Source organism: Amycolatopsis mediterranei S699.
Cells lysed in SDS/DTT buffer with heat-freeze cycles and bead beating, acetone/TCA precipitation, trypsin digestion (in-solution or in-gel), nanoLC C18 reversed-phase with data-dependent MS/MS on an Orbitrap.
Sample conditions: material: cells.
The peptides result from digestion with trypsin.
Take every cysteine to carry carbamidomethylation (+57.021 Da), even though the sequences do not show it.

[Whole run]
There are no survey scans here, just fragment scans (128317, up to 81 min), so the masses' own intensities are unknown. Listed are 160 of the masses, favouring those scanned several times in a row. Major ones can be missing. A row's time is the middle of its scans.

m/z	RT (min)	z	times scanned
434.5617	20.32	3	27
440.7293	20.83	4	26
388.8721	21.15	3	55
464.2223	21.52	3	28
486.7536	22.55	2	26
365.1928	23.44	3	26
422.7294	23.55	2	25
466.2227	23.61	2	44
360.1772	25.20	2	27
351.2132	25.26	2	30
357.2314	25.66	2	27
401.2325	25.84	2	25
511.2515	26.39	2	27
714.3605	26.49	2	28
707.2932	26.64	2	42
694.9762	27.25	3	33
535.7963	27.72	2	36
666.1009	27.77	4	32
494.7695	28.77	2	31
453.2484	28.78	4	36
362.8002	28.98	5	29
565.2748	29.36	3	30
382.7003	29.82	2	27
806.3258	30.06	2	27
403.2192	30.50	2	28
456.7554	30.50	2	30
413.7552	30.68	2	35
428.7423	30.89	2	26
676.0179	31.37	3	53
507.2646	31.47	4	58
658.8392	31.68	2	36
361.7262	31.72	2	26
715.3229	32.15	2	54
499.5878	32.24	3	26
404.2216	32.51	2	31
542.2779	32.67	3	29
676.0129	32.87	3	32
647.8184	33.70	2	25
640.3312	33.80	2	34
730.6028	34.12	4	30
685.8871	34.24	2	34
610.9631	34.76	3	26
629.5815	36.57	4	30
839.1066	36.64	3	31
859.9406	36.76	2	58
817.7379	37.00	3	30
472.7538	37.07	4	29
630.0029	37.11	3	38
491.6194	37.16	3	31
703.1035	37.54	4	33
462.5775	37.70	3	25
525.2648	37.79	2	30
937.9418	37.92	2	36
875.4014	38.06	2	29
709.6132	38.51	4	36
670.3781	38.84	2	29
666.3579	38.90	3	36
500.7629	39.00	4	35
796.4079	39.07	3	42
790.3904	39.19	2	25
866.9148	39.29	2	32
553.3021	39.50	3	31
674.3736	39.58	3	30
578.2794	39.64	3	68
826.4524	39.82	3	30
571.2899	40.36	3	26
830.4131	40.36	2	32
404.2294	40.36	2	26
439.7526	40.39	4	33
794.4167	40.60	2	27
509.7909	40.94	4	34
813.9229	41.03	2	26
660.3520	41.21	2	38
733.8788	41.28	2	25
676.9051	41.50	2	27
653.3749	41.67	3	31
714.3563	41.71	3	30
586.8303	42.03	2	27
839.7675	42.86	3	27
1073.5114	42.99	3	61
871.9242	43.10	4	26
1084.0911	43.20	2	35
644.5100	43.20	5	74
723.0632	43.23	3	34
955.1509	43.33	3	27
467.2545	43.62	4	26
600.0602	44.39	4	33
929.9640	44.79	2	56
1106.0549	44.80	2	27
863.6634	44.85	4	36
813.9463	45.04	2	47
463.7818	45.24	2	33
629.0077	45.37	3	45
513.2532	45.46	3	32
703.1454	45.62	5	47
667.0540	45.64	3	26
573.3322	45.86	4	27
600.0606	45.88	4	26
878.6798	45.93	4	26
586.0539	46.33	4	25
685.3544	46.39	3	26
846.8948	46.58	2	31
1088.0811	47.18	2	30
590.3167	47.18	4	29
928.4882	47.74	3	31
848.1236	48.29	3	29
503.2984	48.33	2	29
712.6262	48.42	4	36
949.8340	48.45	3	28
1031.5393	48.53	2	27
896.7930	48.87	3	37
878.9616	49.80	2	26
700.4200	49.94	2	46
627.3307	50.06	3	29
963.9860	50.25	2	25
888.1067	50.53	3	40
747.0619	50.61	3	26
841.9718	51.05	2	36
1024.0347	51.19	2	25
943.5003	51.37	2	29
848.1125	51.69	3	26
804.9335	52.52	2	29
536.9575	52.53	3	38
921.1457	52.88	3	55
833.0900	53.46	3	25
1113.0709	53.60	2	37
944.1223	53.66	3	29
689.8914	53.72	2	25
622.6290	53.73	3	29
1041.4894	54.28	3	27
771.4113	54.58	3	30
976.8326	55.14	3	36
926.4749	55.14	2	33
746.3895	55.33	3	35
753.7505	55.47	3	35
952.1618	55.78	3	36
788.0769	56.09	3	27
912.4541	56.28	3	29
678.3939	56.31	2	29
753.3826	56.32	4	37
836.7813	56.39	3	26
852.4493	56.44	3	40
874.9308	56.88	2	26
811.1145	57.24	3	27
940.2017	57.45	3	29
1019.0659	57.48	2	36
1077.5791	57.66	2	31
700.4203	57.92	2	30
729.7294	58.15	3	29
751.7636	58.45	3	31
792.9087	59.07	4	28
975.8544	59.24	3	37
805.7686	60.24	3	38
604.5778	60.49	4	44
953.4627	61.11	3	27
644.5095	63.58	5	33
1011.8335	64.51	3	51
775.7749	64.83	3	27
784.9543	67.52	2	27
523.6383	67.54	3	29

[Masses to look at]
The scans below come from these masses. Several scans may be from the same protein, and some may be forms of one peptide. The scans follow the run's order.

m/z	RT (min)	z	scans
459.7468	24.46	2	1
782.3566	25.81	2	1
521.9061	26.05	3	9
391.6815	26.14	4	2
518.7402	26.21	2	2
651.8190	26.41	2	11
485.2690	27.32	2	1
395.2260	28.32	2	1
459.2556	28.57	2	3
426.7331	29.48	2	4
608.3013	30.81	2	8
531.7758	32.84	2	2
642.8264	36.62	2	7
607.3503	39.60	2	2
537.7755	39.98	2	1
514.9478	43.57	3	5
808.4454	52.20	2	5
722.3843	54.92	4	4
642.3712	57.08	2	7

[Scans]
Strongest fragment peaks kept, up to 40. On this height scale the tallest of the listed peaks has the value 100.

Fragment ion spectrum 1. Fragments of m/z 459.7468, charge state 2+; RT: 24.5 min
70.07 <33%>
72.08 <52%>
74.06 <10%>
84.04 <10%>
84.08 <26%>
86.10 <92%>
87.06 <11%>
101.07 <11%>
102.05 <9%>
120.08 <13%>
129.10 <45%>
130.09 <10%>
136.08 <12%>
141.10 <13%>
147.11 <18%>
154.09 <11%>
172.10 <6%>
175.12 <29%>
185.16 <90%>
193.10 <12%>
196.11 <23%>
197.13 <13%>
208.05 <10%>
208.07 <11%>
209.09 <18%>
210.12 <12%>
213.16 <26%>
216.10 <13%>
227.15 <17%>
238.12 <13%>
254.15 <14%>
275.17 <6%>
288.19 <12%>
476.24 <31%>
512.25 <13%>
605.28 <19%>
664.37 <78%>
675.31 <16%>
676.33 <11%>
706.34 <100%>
Ranked matches: {"LVTEATER": "firm"}
Peak identities:
72.08 → V immonium
74.06 → T immonium
84.04 → E-18 immonium
86.10 → L/I immonium
102.05 → E immonium
175.12 → y1
185.16 → a2
213.16 → b2
476.24 → y4
605.28 → y5
706.34 → y6

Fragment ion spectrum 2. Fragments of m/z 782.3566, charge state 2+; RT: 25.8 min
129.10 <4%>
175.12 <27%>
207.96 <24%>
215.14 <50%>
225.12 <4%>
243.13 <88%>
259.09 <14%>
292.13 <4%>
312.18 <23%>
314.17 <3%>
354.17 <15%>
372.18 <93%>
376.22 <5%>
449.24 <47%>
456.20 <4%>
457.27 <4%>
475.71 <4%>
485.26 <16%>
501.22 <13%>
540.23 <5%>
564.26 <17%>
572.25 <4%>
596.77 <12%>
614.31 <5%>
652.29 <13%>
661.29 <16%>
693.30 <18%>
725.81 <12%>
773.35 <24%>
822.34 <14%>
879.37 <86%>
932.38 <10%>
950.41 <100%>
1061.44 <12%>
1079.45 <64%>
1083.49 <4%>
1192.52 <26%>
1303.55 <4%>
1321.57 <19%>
Ranked matches: {"LEELEAGEEDHHR": "firm"}
Peak identities:
175.12 → y1
215.14 → a2
225.12 → b2-18
243.13 → b2
259.09 → internal EE
312.18 → y2
314.17 → internal LEA
354.17 → b3-18
372.18 → b3
449.24 → y3
457.27 → a4
475.71 → y8^2+
485.26 → b4
501.22 → internal EELE
540.23 → y9^2+
564.26 → y4
596.77 → y10^2+
614.31 → b5
652.29 → y11-18^2+
661.29 → y11^2+
693.30 → y5
725.81 → y12^2+
773.35 → precursor-18^2+
822.34 → y6
879.37 → y7
950.41 → y8
1061.44 → y9-18
1079.45 → y9
1192.52 → y10
1321.57 → y11

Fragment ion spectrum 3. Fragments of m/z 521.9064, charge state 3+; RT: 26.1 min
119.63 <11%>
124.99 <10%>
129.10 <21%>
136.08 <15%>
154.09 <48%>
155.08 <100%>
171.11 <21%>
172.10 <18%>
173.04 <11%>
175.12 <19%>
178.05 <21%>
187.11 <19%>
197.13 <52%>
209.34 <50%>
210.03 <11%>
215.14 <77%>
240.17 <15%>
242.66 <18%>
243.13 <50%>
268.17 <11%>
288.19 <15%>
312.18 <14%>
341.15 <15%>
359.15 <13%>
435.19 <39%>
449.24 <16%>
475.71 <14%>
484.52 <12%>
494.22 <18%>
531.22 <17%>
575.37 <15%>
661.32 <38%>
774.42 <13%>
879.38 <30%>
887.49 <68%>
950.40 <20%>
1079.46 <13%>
Same neutral mass as scan 2, at another charge and at about the same time. Recurring here: that scan's b2, y1, y2, y3, y7, y8, y8^2+ and y9.
Ranked matches: {"LEELEAGEEDHHR": "firm"}
Peak identities:
175.12 → y1
215.14 → a2
243.13 → b2
312.18 → y2
449.24 → y3
475.71 → y8^2+
531.22 → y9-18^2+
879.38 → y7
950.40 → y8
1079.46 → y9

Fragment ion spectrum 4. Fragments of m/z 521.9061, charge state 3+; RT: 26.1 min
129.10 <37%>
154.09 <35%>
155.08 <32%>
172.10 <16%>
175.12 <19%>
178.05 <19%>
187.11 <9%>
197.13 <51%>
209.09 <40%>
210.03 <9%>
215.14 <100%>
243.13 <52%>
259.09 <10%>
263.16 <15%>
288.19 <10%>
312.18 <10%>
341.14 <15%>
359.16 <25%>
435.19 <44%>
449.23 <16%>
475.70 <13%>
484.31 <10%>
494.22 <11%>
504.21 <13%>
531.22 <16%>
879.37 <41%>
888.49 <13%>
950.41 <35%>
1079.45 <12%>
Same precursor as scan 3 and at about the same time. Shared peaks include scan 3's b2, y1, y2, y3, y7, y8, y8^2+ and y9.
Ranked matches: {"LEELEAGEEDHHR": "firm"}
Peak identities:
175.12 → y1
215.14 → a2
243.13 → b2
259.09 → internal EE
312.18 → y2
449.23 → y3
475.70 → y8^2+
531.22 → y9-18^2+
879.37 → y7
950.41 → y8
1079.45 → y9

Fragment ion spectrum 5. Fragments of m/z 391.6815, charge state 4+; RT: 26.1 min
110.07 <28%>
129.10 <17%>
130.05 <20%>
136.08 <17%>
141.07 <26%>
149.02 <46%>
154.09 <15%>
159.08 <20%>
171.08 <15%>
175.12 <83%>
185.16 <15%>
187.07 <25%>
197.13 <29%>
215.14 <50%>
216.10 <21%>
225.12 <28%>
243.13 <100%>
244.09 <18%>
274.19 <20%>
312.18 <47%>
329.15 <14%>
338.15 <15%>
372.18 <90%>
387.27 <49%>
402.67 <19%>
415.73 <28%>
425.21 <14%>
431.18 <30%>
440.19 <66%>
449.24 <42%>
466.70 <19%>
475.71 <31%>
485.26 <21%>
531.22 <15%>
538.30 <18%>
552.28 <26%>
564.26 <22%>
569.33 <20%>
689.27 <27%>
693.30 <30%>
Same neutral mass as scan 4, at another charge and at about the same time. Recurring here: scan 4's b2, y1, y2, y3 and y8^2+.
Ranked matches: {"LEELEAGEEDHHR": "firm"}
Peak identities:
110.07 → H immonium
159.08 → internal GE-28
175.12 → y1
187.07 → internal GE
215.14 → a2
225.12 → y3^2+
243.13 → b2
312.18 → y2
338.15 → y5-18^2+
372.18 → b3
402.67 → y6-18^2+
431.18 → y7-18^2+
440.19 → y7^2+
449.24 → y3
466.70 → y8-18^2+
475.71 → y8^2+
485.26 → b4
531.22 → y9-18^2+
564.26 → y4
693.30 → y5

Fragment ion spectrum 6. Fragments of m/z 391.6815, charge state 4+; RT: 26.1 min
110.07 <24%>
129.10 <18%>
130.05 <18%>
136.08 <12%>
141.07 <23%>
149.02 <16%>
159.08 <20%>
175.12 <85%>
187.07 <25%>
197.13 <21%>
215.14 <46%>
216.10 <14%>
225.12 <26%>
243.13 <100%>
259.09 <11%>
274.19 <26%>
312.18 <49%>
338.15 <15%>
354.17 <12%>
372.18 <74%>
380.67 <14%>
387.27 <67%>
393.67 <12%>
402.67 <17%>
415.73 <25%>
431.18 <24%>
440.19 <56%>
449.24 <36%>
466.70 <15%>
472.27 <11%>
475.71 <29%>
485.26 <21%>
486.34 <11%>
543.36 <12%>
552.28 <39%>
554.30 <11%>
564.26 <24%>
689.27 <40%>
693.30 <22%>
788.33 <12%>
The same precursor as scan 5 and at about the same time. Recurring here: scan 5's y1, y2, y3, y3^2+, y4, y5, y7^2+ and y8^2+.
Ranked matches: {"LEELEAGEEDHHR": "firm"}
Peak identities:
110.07 → H immonium
159.08 → internal GE-28
175.12 → y1
187.07 → internal GE
215.14 → a2
225.12 → y3^2+
243.13 → b2
312.18 → y2
338.15 → y5-18^2+
354.17 → b3-18
372.18 → b3
402.67 → y6-18^2+
431.18 → y7-18^2+
440.19 → y7^2+
449.24 → y3
466.70 → y8-18^2+
475.71 → y8^2+
485.26 → b4
564.26 → y4
693.30 → y5
Probable co-eluting peptide: ACRDEGVIVR [z=3] - y2 274.19, y3 387.27, y4 486.34, y5 543.36, b6 689.27, b7 788.33

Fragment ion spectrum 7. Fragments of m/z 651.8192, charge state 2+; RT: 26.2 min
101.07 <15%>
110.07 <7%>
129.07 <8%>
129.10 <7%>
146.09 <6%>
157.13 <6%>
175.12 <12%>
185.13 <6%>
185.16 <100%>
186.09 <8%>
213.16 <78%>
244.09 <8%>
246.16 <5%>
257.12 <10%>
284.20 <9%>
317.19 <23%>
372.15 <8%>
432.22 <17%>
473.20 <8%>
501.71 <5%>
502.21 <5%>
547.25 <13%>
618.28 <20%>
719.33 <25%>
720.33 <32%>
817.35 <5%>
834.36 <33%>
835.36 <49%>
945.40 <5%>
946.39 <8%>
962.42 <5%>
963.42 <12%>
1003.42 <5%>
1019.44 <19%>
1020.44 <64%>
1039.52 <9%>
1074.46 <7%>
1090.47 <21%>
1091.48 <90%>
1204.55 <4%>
Ranked matches: {"VLAGQDTADDAAR": "firm"}
Peak identities:
101.07 → Q immonium
129.07 → internal AG
157.13 → internal LA-28
175.12 → y1
185.13 → internal LA
185.16 → a2
186.09 → internal GQ
213.16 → b2
244.09 → internal QD
246.16 → y2
257.12 → internal AGQ
284.20 → b3
317.19 → y3
372.15 → internal AGQD
432.22 → y4
473.20 → y9-17^2+
501.71 → y10-17^2+
502.21 → y10-17^2+ 13C
547.25 → y5
618.28 → y6
719.33 → y7
834.36 → y8
945.40 → y9-17
962.42 → y9
1019.44 → y10
1090.47 → y11

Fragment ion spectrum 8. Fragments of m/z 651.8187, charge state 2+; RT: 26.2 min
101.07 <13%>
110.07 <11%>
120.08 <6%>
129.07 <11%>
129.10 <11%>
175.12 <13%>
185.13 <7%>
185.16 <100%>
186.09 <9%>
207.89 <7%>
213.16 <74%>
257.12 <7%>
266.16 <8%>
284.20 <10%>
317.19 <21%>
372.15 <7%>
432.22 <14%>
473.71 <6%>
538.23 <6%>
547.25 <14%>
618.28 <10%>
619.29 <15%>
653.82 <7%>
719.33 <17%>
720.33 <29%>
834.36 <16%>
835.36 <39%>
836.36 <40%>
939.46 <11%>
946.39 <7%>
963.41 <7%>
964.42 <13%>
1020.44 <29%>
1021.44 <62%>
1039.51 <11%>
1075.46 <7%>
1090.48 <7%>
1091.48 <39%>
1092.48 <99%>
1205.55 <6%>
The same precursor as scan 7 and at about the same time. Shared peaks include scan 7's y1, y3, y4, y5, y6, y7, y8 and y11.
Ranked matches: {"VLAGQDTADDAAR": "firm"}
Peak identities:
101.07 → Q immonium
175.12 → y1
185.16 → a2
213.16 → b2
257.12 → internal AGQ
284.20 → b3
317.19 → y3
372.15 → internal AGQD
432.22 → y4
547.25 → y5
618.28 → y6
719.33 → y7
834.36 → y8
1090.48 → y11

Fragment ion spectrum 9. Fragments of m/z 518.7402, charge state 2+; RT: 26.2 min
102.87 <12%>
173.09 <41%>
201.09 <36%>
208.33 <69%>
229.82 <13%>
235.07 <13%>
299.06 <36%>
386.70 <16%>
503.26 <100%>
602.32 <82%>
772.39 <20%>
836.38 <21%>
Ranked matches: {"AESM[Oxidation]VGAAER": "good"}
Peak identities:
173.09 → a2
201.09 → b2
235.07 → internal SM[Oxidation]
503.26 → y5
602.32 → y6
772.39 → y8-64
836.38 → y8

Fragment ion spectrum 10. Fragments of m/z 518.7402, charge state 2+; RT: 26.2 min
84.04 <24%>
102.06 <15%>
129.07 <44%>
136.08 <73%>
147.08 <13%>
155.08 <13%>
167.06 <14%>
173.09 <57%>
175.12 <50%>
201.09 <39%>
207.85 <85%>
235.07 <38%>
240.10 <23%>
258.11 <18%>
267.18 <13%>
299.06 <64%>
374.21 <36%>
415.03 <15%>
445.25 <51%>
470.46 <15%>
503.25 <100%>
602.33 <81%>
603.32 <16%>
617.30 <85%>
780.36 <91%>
The same precursor as scan 9 and at about the same time. The peaks in common include that scan's b2, y5 and y6.
Ranked matches: {"AESM[Oxidation]VGAAER": "good"}
Peak identities:
84.04 → E-18 immonium
102.06 → E immonium
173.09 → a2
175.12 → y1
201.09 → b2
503.25 → y5
602.33 → y6

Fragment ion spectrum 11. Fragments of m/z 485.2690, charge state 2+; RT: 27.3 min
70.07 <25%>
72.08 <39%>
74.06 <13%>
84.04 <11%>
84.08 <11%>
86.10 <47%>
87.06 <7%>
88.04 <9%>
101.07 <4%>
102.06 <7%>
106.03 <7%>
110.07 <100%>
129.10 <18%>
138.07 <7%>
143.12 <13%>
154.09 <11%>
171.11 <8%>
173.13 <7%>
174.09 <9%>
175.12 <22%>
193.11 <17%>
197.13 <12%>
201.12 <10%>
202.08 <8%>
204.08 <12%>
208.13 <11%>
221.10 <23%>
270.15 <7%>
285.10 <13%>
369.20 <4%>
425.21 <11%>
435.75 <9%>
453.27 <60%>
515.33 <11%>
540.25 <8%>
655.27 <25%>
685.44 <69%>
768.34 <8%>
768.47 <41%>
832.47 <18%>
Ranked matches: {"HM[Oxidation]GLAVVAR": "firm"}
Peak identities:
72.08 → V immonium
86.10 → L/I immonium
110.07 → H immonium
143.12 → internal GL-28
171.11 → internal GL
175.12 → y1
221.10 → b2-64
285.10 → b2
453.27 → precursor-64^2+
515.33 → y5
685.44 → y7
768.47 → y8-64
832.47 → y8

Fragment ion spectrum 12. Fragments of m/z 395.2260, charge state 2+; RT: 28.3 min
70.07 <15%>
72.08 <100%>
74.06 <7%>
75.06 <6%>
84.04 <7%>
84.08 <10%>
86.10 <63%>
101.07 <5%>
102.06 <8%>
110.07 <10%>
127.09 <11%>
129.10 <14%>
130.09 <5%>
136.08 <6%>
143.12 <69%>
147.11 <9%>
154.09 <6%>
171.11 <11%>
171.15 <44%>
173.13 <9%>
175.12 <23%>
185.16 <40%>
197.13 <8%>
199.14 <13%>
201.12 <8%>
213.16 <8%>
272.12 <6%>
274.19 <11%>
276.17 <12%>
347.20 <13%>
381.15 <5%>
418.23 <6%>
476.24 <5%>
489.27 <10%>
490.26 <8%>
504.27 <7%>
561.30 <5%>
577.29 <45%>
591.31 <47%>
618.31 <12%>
Ranked matches: {"LVTEATR": "firm"}
Peak identities:
72.08 → V immonium
74.06 → T immonium
84.04 → E-18 immonium
86.10 → L/I immonium
102.06 → E immonium
173.13 → internal VT-28
175.12 → y1
185.16 → a2
201.12 → internal VT
213.16 → b2
276.17 → y2
347.20 → y3
476.24 → y4
577.29 → y5

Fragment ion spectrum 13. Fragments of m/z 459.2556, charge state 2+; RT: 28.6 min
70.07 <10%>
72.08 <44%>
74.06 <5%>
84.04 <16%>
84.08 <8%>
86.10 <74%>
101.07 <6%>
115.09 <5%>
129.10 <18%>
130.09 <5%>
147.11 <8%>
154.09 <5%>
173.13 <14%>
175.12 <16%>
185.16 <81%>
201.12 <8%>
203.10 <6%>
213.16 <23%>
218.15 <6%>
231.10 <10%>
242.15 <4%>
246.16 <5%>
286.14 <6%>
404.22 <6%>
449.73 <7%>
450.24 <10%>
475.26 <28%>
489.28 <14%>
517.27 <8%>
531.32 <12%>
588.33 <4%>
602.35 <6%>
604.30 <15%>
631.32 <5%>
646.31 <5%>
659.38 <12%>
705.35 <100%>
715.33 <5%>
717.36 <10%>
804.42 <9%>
Ranked matches: {"LVTEATQR": "firm"}
Peak identities:
72.08 → V immonium
74.06 → T immonium
84.04 → E-18 immonium
86.10 → L/I immonium
101.07 → Q immonium
173.13 → internal VT-28
175.12 → y1
185.16 → a2
201.12 → internal VT
203.10 → internal TE-28
213.16 → b2
231.10 → internal TE
404.22 → y3
475.26 → y4
604.30 → y5
705.35 → y6
804.42 → y7

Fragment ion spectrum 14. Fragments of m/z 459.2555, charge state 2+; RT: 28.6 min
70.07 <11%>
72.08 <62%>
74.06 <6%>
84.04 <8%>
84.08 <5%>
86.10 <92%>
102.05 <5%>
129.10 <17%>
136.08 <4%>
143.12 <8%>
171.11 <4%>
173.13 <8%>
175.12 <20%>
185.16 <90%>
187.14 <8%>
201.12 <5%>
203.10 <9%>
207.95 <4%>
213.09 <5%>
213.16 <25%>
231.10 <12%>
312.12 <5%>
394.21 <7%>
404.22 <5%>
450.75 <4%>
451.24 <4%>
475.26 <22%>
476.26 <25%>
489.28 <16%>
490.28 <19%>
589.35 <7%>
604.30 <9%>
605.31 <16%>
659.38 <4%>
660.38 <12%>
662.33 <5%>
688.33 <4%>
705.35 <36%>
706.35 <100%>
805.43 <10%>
Same precursor as scan 13 and at about the same time. Shared peaks include that scan's b2, y1, y3, y4, y5 and y6.
Ranked matches: {"LVTEATQR": "firm"}
Peak identities:
72.08 → V immonium
74.06 → T immonium
84.04 → E-18 immonium
86.10 → L/I immonium
102.05 → E immonium
173.13 → internal VT-28
175.12 → y1
185.16 → a2
201.12 → internal VT
203.10 → internal TE-28
213.09 → internal TE-18
213.16 → b2
231.10 → internal TE
404.22 → y3
475.26 → y4
604.30 → y5
705.35 → y6

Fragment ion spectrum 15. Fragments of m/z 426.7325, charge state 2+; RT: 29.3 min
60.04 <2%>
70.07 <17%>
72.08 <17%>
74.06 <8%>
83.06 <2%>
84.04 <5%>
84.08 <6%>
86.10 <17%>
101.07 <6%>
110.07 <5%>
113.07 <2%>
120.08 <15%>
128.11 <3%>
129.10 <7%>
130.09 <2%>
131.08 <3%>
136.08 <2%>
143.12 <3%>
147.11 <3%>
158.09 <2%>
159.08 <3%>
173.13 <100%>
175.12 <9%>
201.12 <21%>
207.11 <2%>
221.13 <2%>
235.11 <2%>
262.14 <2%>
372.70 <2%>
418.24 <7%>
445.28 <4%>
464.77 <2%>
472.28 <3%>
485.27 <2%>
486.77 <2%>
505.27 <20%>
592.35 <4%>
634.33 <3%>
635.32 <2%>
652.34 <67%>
Ranked matches: {"TVFSSGVR": "firm"}
Peak identities:
60.04 → S immonium
72.08 → V immonium
74.06 → a1
120.08 → F immonium
158.09 → y1-17
173.13 → a2
175.12 → y1
201.12 → b2
207.11 → internal FS-28
235.11 → internal FS
418.24 → y4
505.27 → y5
634.33 → y6-18
635.32 → y6-17
652.34 → y6

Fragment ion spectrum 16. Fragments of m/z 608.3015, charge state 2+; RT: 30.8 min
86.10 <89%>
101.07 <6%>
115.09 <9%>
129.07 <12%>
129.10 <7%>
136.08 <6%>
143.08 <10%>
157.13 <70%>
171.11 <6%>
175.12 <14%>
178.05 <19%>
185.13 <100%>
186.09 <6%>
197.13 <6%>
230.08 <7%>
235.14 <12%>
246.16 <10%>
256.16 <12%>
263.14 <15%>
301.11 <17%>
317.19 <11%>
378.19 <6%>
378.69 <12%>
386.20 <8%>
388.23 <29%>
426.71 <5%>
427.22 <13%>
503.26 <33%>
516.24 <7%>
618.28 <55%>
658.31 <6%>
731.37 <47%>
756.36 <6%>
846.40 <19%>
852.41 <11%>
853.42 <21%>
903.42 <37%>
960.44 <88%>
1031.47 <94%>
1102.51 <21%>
Ranked matches: {"LAAGGDLDDAAAR": "firm"}
Peak identities:
86.10 → L/I immonium
101.07 → internal AG-28
115.09 → internal AA-28
129.07 → internal AG
143.08 → internal AA
157.13 → a2
175.12 → y1
185.13 → b2
186.09 → internal AGG
230.08 → internal GGD
246.16 → y2
256.16 → b3
301.11 → internal AGGD
317.19 → y3
388.23 → y4
503.26 → y5
516.24 → y11^2+
618.28 → y6
731.37 → y7
846.40 → y8
903.42 → y9
960.44 → y10
1031.47 → y11
1102.51 → y12

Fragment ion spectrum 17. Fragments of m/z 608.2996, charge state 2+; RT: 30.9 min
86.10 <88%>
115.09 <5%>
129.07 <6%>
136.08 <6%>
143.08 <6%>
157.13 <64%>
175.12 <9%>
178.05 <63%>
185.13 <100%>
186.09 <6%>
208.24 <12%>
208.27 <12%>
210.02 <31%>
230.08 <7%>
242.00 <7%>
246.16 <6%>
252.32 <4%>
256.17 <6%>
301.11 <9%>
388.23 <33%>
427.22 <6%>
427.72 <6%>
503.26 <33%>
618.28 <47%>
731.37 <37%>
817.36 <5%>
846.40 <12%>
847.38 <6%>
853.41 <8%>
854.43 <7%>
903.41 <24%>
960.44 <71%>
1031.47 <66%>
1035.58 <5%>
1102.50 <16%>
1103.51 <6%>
The same precursor as scan 16 and at about the same time. Shared peaks include scan 16's y5, y6, y7, y8, y9, y10, y11 and y12.
Ranked matches: {"LAAGGDLDDAAAR": "firm"}
Peak identities:
86.10 → L/I immonium
115.09 → internal AA-28
129.07 → internal AG
143.08 → internal AA
157.13 → a2
175.12 → y1
185.13 → b2
186.09 → internal AGG
230.08 → internal GGD
246.16 → y2
256.17 → b3
301.11 → internal AGGD
388.23 → y4
503.26 → y5
618.28 → y6
731.37 → y7
846.40 → y8
903.41 → y9
960.44 → y10
1031.47 → y11
1102.50 → y12

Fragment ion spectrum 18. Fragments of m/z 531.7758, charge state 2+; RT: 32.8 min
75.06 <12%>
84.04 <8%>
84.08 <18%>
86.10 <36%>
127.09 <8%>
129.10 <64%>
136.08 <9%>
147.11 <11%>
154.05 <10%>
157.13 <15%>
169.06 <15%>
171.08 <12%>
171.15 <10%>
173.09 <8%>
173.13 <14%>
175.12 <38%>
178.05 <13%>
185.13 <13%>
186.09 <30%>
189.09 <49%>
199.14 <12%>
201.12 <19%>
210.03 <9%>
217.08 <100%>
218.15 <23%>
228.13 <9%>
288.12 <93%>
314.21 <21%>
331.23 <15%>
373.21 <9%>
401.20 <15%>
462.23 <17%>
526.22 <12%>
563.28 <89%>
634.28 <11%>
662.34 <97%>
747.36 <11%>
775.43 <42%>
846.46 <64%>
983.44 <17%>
Ranked matches: {"SEALVTTGER": "firm"}
Peak identities:
84.04 → E-18 immonium
86.10 → L/I immonium
157.13 → internal AL-28
173.13 → internal VT-28
175.12 → y1
185.13 → internal AL
189.09 → a2
201.12 → internal VT
217.08 → b2
288.12 → b3
314.21 → internal LVT
373.21 → a4
401.20 → b4
462.23 → y4
563.28 → y5
662.34 → y6
775.43 → y7
846.46 → y8

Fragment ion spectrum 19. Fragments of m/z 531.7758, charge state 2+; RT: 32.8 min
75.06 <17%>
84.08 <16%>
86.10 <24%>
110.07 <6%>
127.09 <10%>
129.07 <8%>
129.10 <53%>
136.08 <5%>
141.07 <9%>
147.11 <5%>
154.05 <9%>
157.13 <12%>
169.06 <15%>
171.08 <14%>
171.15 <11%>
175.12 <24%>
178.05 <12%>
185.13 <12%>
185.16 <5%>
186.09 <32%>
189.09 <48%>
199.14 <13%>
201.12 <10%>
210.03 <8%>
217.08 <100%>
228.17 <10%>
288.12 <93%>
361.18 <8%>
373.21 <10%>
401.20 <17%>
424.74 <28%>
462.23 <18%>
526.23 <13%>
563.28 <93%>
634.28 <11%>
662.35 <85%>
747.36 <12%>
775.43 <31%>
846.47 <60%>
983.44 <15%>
Same precursor as scan 18 and at about the same time. Shared peaks include that scan's b3, b4, y1, y4, y5, y6, y7 and y8.
Ranked matches: {"SEALVTTGER": "firm"}
Peak identities:
86.10 → L/I immonium
157.13 → internal AL-28
175.12 → y1
185.13 → internal AL
189.09 → a2
201.12 → internal VT
217.08 → b2
288.12 → b3
361.18 → y3
373.21 → a4
401.20 → b4
462.23 → y4
563.28 → y5
662.35 → y6
775.43 → y7
846.47 → y8

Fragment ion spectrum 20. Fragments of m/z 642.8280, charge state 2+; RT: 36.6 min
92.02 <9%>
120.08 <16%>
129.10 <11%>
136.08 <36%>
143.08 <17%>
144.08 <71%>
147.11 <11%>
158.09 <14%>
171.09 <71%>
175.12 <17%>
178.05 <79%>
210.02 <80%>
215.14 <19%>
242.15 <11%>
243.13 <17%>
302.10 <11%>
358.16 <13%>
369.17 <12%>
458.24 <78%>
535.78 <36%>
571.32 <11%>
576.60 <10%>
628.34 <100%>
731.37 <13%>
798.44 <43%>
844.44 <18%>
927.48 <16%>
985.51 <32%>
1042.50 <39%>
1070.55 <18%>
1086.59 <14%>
Ranked matches: {"IEDEGIGIPADR": "firm"}
Peak identities:
158.09 → y1-17
175.12 → y1
215.14 → a2
243.13 → b2
302.10 → internal DEG
358.16 → b3
458.24 → y4
571.32 → y5
628.34 → y6
798.44 → y8
927.48 → y9
1042.50 → y10

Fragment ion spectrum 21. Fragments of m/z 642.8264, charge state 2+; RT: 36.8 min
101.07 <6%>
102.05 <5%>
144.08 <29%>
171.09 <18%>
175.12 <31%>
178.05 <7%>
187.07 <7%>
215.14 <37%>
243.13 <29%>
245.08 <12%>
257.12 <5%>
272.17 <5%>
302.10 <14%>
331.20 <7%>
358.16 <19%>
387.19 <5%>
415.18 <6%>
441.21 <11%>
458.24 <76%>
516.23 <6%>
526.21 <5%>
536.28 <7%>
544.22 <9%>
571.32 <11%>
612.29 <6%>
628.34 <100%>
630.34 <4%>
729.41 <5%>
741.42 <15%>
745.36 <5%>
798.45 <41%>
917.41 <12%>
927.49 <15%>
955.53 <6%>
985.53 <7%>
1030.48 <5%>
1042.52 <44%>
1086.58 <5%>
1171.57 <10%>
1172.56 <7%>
Same precursor as scan 20 and at about the same time. Recurring here: that scan's b3, y1, y4, y5, y6, y8, y9 and y10.
Ranked matches: {"IEDEGIGIPADR": "firm"}
Peak identities:
102.05 → E immonium
175.12 → y1
187.07 → internal EG
215.14 → a2
243.13 → b2
245.08 → internal ED
302.10 → internal DEG
358.16 → b3
415.18 → internal DEGI
441.21 → y4-17
458.24 → y4
516.23 → a5
526.21 → b5-18
544.22 → b5
571.32 → y5
628.34 → y6
741.42 → y7
798.45 → y8
927.49 → y9
1042.52 → y10
1171.57 → y11

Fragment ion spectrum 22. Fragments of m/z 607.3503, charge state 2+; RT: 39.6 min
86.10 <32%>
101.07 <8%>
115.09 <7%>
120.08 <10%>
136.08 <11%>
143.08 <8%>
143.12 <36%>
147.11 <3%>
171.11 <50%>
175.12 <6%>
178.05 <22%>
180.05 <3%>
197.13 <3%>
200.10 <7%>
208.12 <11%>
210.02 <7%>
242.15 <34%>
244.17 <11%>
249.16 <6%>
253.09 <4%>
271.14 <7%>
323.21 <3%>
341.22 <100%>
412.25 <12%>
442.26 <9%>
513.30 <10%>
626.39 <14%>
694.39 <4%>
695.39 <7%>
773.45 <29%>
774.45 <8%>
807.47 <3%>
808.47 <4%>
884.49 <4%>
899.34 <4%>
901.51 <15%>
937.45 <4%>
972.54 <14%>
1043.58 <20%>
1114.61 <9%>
Ranked matches: {"VAAAQFLTAPPK": "firm"}
Peak identities:
86.10 → L/I immonium
101.07 → Q immonium
115.09 → internal AA-28
120.08 → F immonium
143.08 → internal AA
143.12 → a2
147.11 → y1
171.11 → b2
200.10 → internal AQ
242.15 → b3
244.17 → y2
271.14 → internal AAQ
323.21 → y3-18
341.22 → y3
412.25 → y4
442.26 → y8-18^2+
513.30 → y5
626.39 → y6
773.45 → y7
884.49 → y8-17
901.51 → y8
972.54 → y9
1043.58 → y10
1114.61 → y11

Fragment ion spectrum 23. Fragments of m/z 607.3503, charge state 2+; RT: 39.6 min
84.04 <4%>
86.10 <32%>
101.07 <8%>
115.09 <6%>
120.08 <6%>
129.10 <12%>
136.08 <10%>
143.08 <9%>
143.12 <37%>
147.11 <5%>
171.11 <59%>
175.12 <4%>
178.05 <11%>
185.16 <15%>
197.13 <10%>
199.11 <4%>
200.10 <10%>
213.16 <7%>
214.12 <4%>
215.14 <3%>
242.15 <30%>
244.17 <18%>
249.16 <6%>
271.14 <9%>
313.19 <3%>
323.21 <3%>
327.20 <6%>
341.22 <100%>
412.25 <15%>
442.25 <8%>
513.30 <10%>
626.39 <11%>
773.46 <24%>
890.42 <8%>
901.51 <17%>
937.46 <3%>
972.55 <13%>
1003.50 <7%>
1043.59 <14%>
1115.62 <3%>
Same precursor as scan 22 and at about the same time. Recurring here: scan 22's y3, y4, y5, y6, y7, y8, y9 and y10.
Ranked matches: {"VAAAQFLTAPPK": "firm"}
Peak identities:
84.04 → Q-17 immonium
86.10 → L/I immonium
101.07 → Q immonium
115.09 → internal AA-28
120.08 → F immonium
129.10 → y1-18
143.08 → internal AA
143.12 → a2
147.11 → y1
171.11 → b2
197.13 → internal LT-18
200.10 → internal AQ
214.12 → internal AAA
215.14 → internal LT
242.15 → b3
244.17 → y2
271.14 → internal AAQ
313.19 → b4
323.21 → y3-18
341.22 → y3
412.25 → y4
442.25 → y8-18^2+
513.30 → y5
626.39 → y6
773.46 → y7
901.51 → y8
972.55 → y9
1043.59 → y10

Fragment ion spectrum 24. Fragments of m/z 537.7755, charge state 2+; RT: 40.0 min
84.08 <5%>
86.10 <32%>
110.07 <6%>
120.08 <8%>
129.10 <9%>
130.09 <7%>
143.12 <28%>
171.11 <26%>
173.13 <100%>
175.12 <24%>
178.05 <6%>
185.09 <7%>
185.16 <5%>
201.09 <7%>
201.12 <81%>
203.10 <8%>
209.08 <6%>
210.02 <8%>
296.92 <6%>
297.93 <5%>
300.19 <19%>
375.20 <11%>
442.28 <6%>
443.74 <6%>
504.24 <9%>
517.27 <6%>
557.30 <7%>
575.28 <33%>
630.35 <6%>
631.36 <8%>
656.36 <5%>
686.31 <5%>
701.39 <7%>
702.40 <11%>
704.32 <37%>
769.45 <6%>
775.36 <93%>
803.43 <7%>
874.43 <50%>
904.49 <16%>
Ranked matches: {"SLVAEAEAER": "firm"}
Peak identities:
86.10 → L/I immonium
143.12 → internal VA-28
171.11 → internal VA
173.13 → a2
175.12 → y1
201.09 → internal AE
201.12 → b2
300.19 → b3
375.20 → y3
504.24 → y4
575.28 → y5
686.31 → y6-18
704.32 → y6
775.36 → y7
874.43 → y8

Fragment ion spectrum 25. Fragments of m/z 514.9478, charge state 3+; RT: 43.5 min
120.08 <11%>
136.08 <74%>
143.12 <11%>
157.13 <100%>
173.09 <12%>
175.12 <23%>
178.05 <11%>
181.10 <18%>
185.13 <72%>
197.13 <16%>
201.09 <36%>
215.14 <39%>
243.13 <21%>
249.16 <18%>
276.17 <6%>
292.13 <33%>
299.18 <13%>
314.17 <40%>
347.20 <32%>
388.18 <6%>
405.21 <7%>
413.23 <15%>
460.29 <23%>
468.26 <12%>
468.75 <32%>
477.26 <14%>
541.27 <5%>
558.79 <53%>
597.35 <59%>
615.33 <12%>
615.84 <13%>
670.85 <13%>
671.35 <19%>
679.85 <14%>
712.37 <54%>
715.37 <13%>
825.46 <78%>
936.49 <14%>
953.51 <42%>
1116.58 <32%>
Ranked matches: {"LAELYQLDHLATR": "firm"}
Peak identities:
136.08 → Y immonium
157.13 → a2
173.09 → internal AT
175.12 → y1
185.13 → b2
201.09 → internal AE
215.14 → internal EL-28
243.13 → internal EL
276.17 → y2
292.13 → internal YQ
299.18 → y5^2+
314.17 → b3
347.20 → y3
405.21 → internal LYQ
413.23 → y7^2+
460.29 → y4
468.26 → y8-18^2+
468.75 → y8-17^2+
477.26 → y8^2+
558.79 → y9^2+
597.35 → y5
615.33 → y10^2+
615.84 → y10^2+ 13C
670.85 → y11-18^2+
671.35 → y11-17^2+
679.85 → y11^2+
712.37 → y6
715.37 → y12^2+
825.46 → y7
936.49 → y8-17
953.51 → y8
1116.58 → y9

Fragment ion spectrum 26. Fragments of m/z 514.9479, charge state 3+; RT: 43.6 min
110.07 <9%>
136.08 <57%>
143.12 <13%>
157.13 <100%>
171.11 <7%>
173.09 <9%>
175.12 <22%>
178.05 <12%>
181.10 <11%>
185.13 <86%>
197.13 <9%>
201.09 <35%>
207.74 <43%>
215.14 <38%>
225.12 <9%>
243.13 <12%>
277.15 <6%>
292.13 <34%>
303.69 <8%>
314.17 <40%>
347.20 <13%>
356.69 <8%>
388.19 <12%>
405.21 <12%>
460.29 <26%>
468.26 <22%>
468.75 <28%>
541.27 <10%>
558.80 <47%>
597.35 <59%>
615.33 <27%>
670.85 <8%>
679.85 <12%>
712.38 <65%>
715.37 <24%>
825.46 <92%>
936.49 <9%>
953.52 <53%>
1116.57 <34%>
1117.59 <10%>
The same precursor as scan 25 and at about the same time. Recurring here: scan 25's y6, y7, y8, y9, y9^2+, y10^2+, y11^2+ and y12^2+.
Ranked matches: {"LAELYQLDHLATR": "firm"}
Peak identities:
110.07 → H immonium
136.08 → Y immonium
157.13 → a2
173.09 → internal AT
175.12 → y1
185.13 → b2
201.09 → internal AE
215.14 → internal EL-28
225.12 → internal EL-18
243.13 → internal EL
277.15 → internal LY
292.13 → internal YQ
314.17 → b3
347.20 → y3
356.69 → y6^2+
405.21 → internal LYQ
460.29 → y4
468.26 → y8-18^2+
468.75 → y8-17^2+
558.80 → y9^2+
597.35 → y5
615.33 → y10^2+
670.85 → y11-18^2+
679.85 → y11^2+
712.38 → y6
715.37 → y12^2+
825.46 → y7
936.49 → y8-17
953.52 → y8
1116.57 → y9

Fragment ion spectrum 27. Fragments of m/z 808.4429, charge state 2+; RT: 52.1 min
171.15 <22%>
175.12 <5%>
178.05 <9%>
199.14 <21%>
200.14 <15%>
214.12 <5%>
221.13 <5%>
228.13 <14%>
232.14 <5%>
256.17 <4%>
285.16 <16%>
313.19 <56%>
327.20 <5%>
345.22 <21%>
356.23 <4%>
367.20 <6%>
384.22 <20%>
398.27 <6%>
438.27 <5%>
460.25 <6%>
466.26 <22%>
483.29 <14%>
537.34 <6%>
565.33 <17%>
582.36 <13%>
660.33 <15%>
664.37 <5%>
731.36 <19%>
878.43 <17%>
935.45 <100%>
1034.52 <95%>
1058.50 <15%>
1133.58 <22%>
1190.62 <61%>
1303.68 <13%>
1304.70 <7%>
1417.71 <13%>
Ranked matches: {"VVNLGVVGFAAEDLGR": "firm"}
Peak identities:
171.15 → a2
175.12 → y1
199.14 → b2
200.14 → internal NL-28
214.12 → internal VN
228.13 → internal NL
232.14 → y2
256.17 → internal GVV
285.16 → internal NLG
313.19 → b3
327.20 → internal VNL
345.22 → y3
384.22 → internal VNLG
460.25 → y4
466.26 → b5-17
483.29 → b5
565.33 → b6-17
582.36 → b6
660.33 → y6
731.36 → y7
878.43 → y8
935.45 → y9
1034.52 → y10
1133.58 → y11
1190.62 → y12
1303.68 → y13
1417.71 → y14

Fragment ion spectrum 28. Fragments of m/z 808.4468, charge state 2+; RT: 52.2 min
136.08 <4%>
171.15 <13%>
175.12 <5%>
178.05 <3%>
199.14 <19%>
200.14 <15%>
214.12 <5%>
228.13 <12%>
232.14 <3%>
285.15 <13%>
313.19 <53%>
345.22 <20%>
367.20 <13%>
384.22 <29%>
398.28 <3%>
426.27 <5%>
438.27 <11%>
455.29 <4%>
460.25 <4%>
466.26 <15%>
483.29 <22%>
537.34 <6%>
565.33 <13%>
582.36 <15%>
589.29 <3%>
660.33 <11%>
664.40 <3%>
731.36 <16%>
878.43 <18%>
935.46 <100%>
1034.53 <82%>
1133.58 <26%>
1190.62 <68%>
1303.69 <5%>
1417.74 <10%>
Same precursor as scan 27 and at about the same time. Shared peaks include scan 27's y7, y8, y9, y10, y11, y12, y13 and y14.
Ranked matches: {"VVNLGVVGFAAEDLGR": "firm"}
Peak identities:
171.15 → a2
175.12 → y1
199.14 → b2
200.14 → internal NL-28
214.12 → internal VN
228.13 → internal NL
232.14 → y2
285.15 → internal NLG
313.19 → b3
345.22 → y3
384.22 → internal VNLG
398.28 → a4
426.27 → b4
455.29 → a5
460.25 → y4
466.26 → b5-17
483.29 → b5
565.33 → b6-17
582.36 → b6
589.29 → y5
660.33 → y6
664.40 → b7-17
731.36 → y7
878.43 → y8
935.46 → y9
1034.53 → y10
1133.58 → y11
1190.62 → y12
1303.69 → y13
1417.74 → y14

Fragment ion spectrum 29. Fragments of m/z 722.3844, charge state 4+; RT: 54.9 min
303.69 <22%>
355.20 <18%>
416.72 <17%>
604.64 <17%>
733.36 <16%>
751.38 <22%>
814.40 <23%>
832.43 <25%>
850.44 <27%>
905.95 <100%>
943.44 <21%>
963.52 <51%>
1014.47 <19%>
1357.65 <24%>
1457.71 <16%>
Ranked matches: {"SPHGTVATVLLPTGVVTELAEHAWSGTR": "good"}
Peak identities:
355.20 → internal PTGV
416.72 → b9-18^2+
733.36 → b8-18
751.38 → b8
814.40 → y7
832.43 → b9-18
850.44 → b9
905.95 → y17^2+
943.44 → y8
963.52 → b10
1014.47 → y9
1357.65 → y12

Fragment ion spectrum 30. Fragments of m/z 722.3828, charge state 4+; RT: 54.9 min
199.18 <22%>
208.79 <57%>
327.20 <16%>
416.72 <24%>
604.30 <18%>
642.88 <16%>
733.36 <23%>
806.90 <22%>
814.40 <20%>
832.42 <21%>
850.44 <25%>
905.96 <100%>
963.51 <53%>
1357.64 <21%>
Same precursor as scan 29 and at about the same time. Recurring here: scan 29's b9, b10, y7, y12 and y17^2+.
Ranked matches: {"SPHGTVATVLLPTGVVTELAEHAWSGTR": "tentative"}
Peak identities:
416.72 → b9-18^2+
604.30 → y17^3+
733.36 → b8-18
806.90 → y15^2+
814.40 → y7
832.42 → b9-18
850.44 → b9
905.96 → y17^2+
963.51 → b10
1357.64 → y12

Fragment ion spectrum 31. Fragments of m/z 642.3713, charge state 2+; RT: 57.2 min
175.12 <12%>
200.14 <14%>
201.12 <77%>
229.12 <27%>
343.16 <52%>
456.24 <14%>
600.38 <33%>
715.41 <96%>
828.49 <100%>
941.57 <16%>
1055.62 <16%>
Ranked matches: {"DLNLLDQLLAR": "firm"}
Peak identities:
175.12 → y1
201.12 → a2
229.12 → b2
343.16 → b3
456.24 → b4
600.38 → y5
715.41 → y6
828.49 → y7
941.57 → y8
1055.62 → y9

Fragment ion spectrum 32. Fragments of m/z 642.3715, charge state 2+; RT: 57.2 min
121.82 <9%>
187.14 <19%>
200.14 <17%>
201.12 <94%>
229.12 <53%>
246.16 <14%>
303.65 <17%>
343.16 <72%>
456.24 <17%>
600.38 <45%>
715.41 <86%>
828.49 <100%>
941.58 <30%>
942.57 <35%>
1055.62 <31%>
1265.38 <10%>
The same precursor as scan 31 and at about the same time. Recurring here: scan 31's b2, b3, b4, y5, y6, y7, y8 and y9.
Ranked matches: {"DLNLLDQLLAR": "firm"}
Peak identities:
201.12 → a2
229.12 → b2
246.16 → y2
343.16 → b3
456.24 → b4
600.38 → y5
715.41 → y6
828.49 → y7
941.58 → y8
1055.62 → y9

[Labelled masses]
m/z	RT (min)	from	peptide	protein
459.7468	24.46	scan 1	LVTEATER	M protein (A0A9R0P3K4)
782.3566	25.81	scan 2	LEELEAGEEDHHR	histidine kinase (A0A9R0P062)
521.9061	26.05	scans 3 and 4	LEELEAGEEDHHR	histidine kinase (A0A9R0P062)
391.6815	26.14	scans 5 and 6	LEELEAGEEDHHR	histidine kinase (A0A9R0P062)
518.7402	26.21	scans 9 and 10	AESM[Oxidation]VGAAER	M protein (A0A9R0P3K4)
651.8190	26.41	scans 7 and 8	VLAGQDTADDAAR	histidine kinase (A0A9R0P062)
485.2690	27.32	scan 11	HM[Oxidation]GLAVVAR	histidine kinase (A0A9R0P062)
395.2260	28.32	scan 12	LVTEATR	M protein (A0A9R0P3K4)
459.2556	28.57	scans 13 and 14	LVTEATQR	M protein (A0A9R0P3K4)
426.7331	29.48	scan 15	TVFSSGVR	histidine kinase (A0A9R0P062)
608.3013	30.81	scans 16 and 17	LAAGGDLDDAAAR	histidine kinase (A0A9R0P062)
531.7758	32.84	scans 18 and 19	SEALVTTGER	M protein (A0A9R0P3K4)
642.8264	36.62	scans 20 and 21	IEDEGIGIPADR	histidine kinase (A0A9R0P062)
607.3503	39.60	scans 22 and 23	VAAAQFLTAPPK	histidine kinase (A0A9R0P062)
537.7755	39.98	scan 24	SLVAEAEAER	M protein (A0A9R0P3K4)
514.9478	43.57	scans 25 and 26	LAELYQLDHLATR	histidine kinase (A0A9R0P062)
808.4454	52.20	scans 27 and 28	VVNLGVVGFAAEDLGR	histidine kinase (A0A9R0P062)
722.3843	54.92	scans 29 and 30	SPHGTVATVLLPTGVVTELAEHAWSGTR	histidine kinase (A0A9R0P062)
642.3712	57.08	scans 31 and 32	DLNLLDQLLAR	histidine kinase (A0A9R0P062)

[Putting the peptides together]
- Scans 1, 9, 10, 12, 13, 14, 18, 19 and 24: 6 peptides of M protein (RAM_35370, A0A9R0P3K4). These scans cover residues 126-135, 208-217, 229-235, 251-258 and 273-290 of its 355 residues.
- Scans 2, 3, 4, 5, 6, 7, 8, 11, 15, 16, 17, 20, 21, 22, 23, 25, 26, 27, 28, 29, 31 and 32: 11 peptides of histidine kinase (RAM_26850, A0A9R0P062). These scans cover residues 21-32, 74-110, 120-132, 158-173, 208-219, 227-248 and 263-298 of its 438 residues. Scan 30 may belong here too.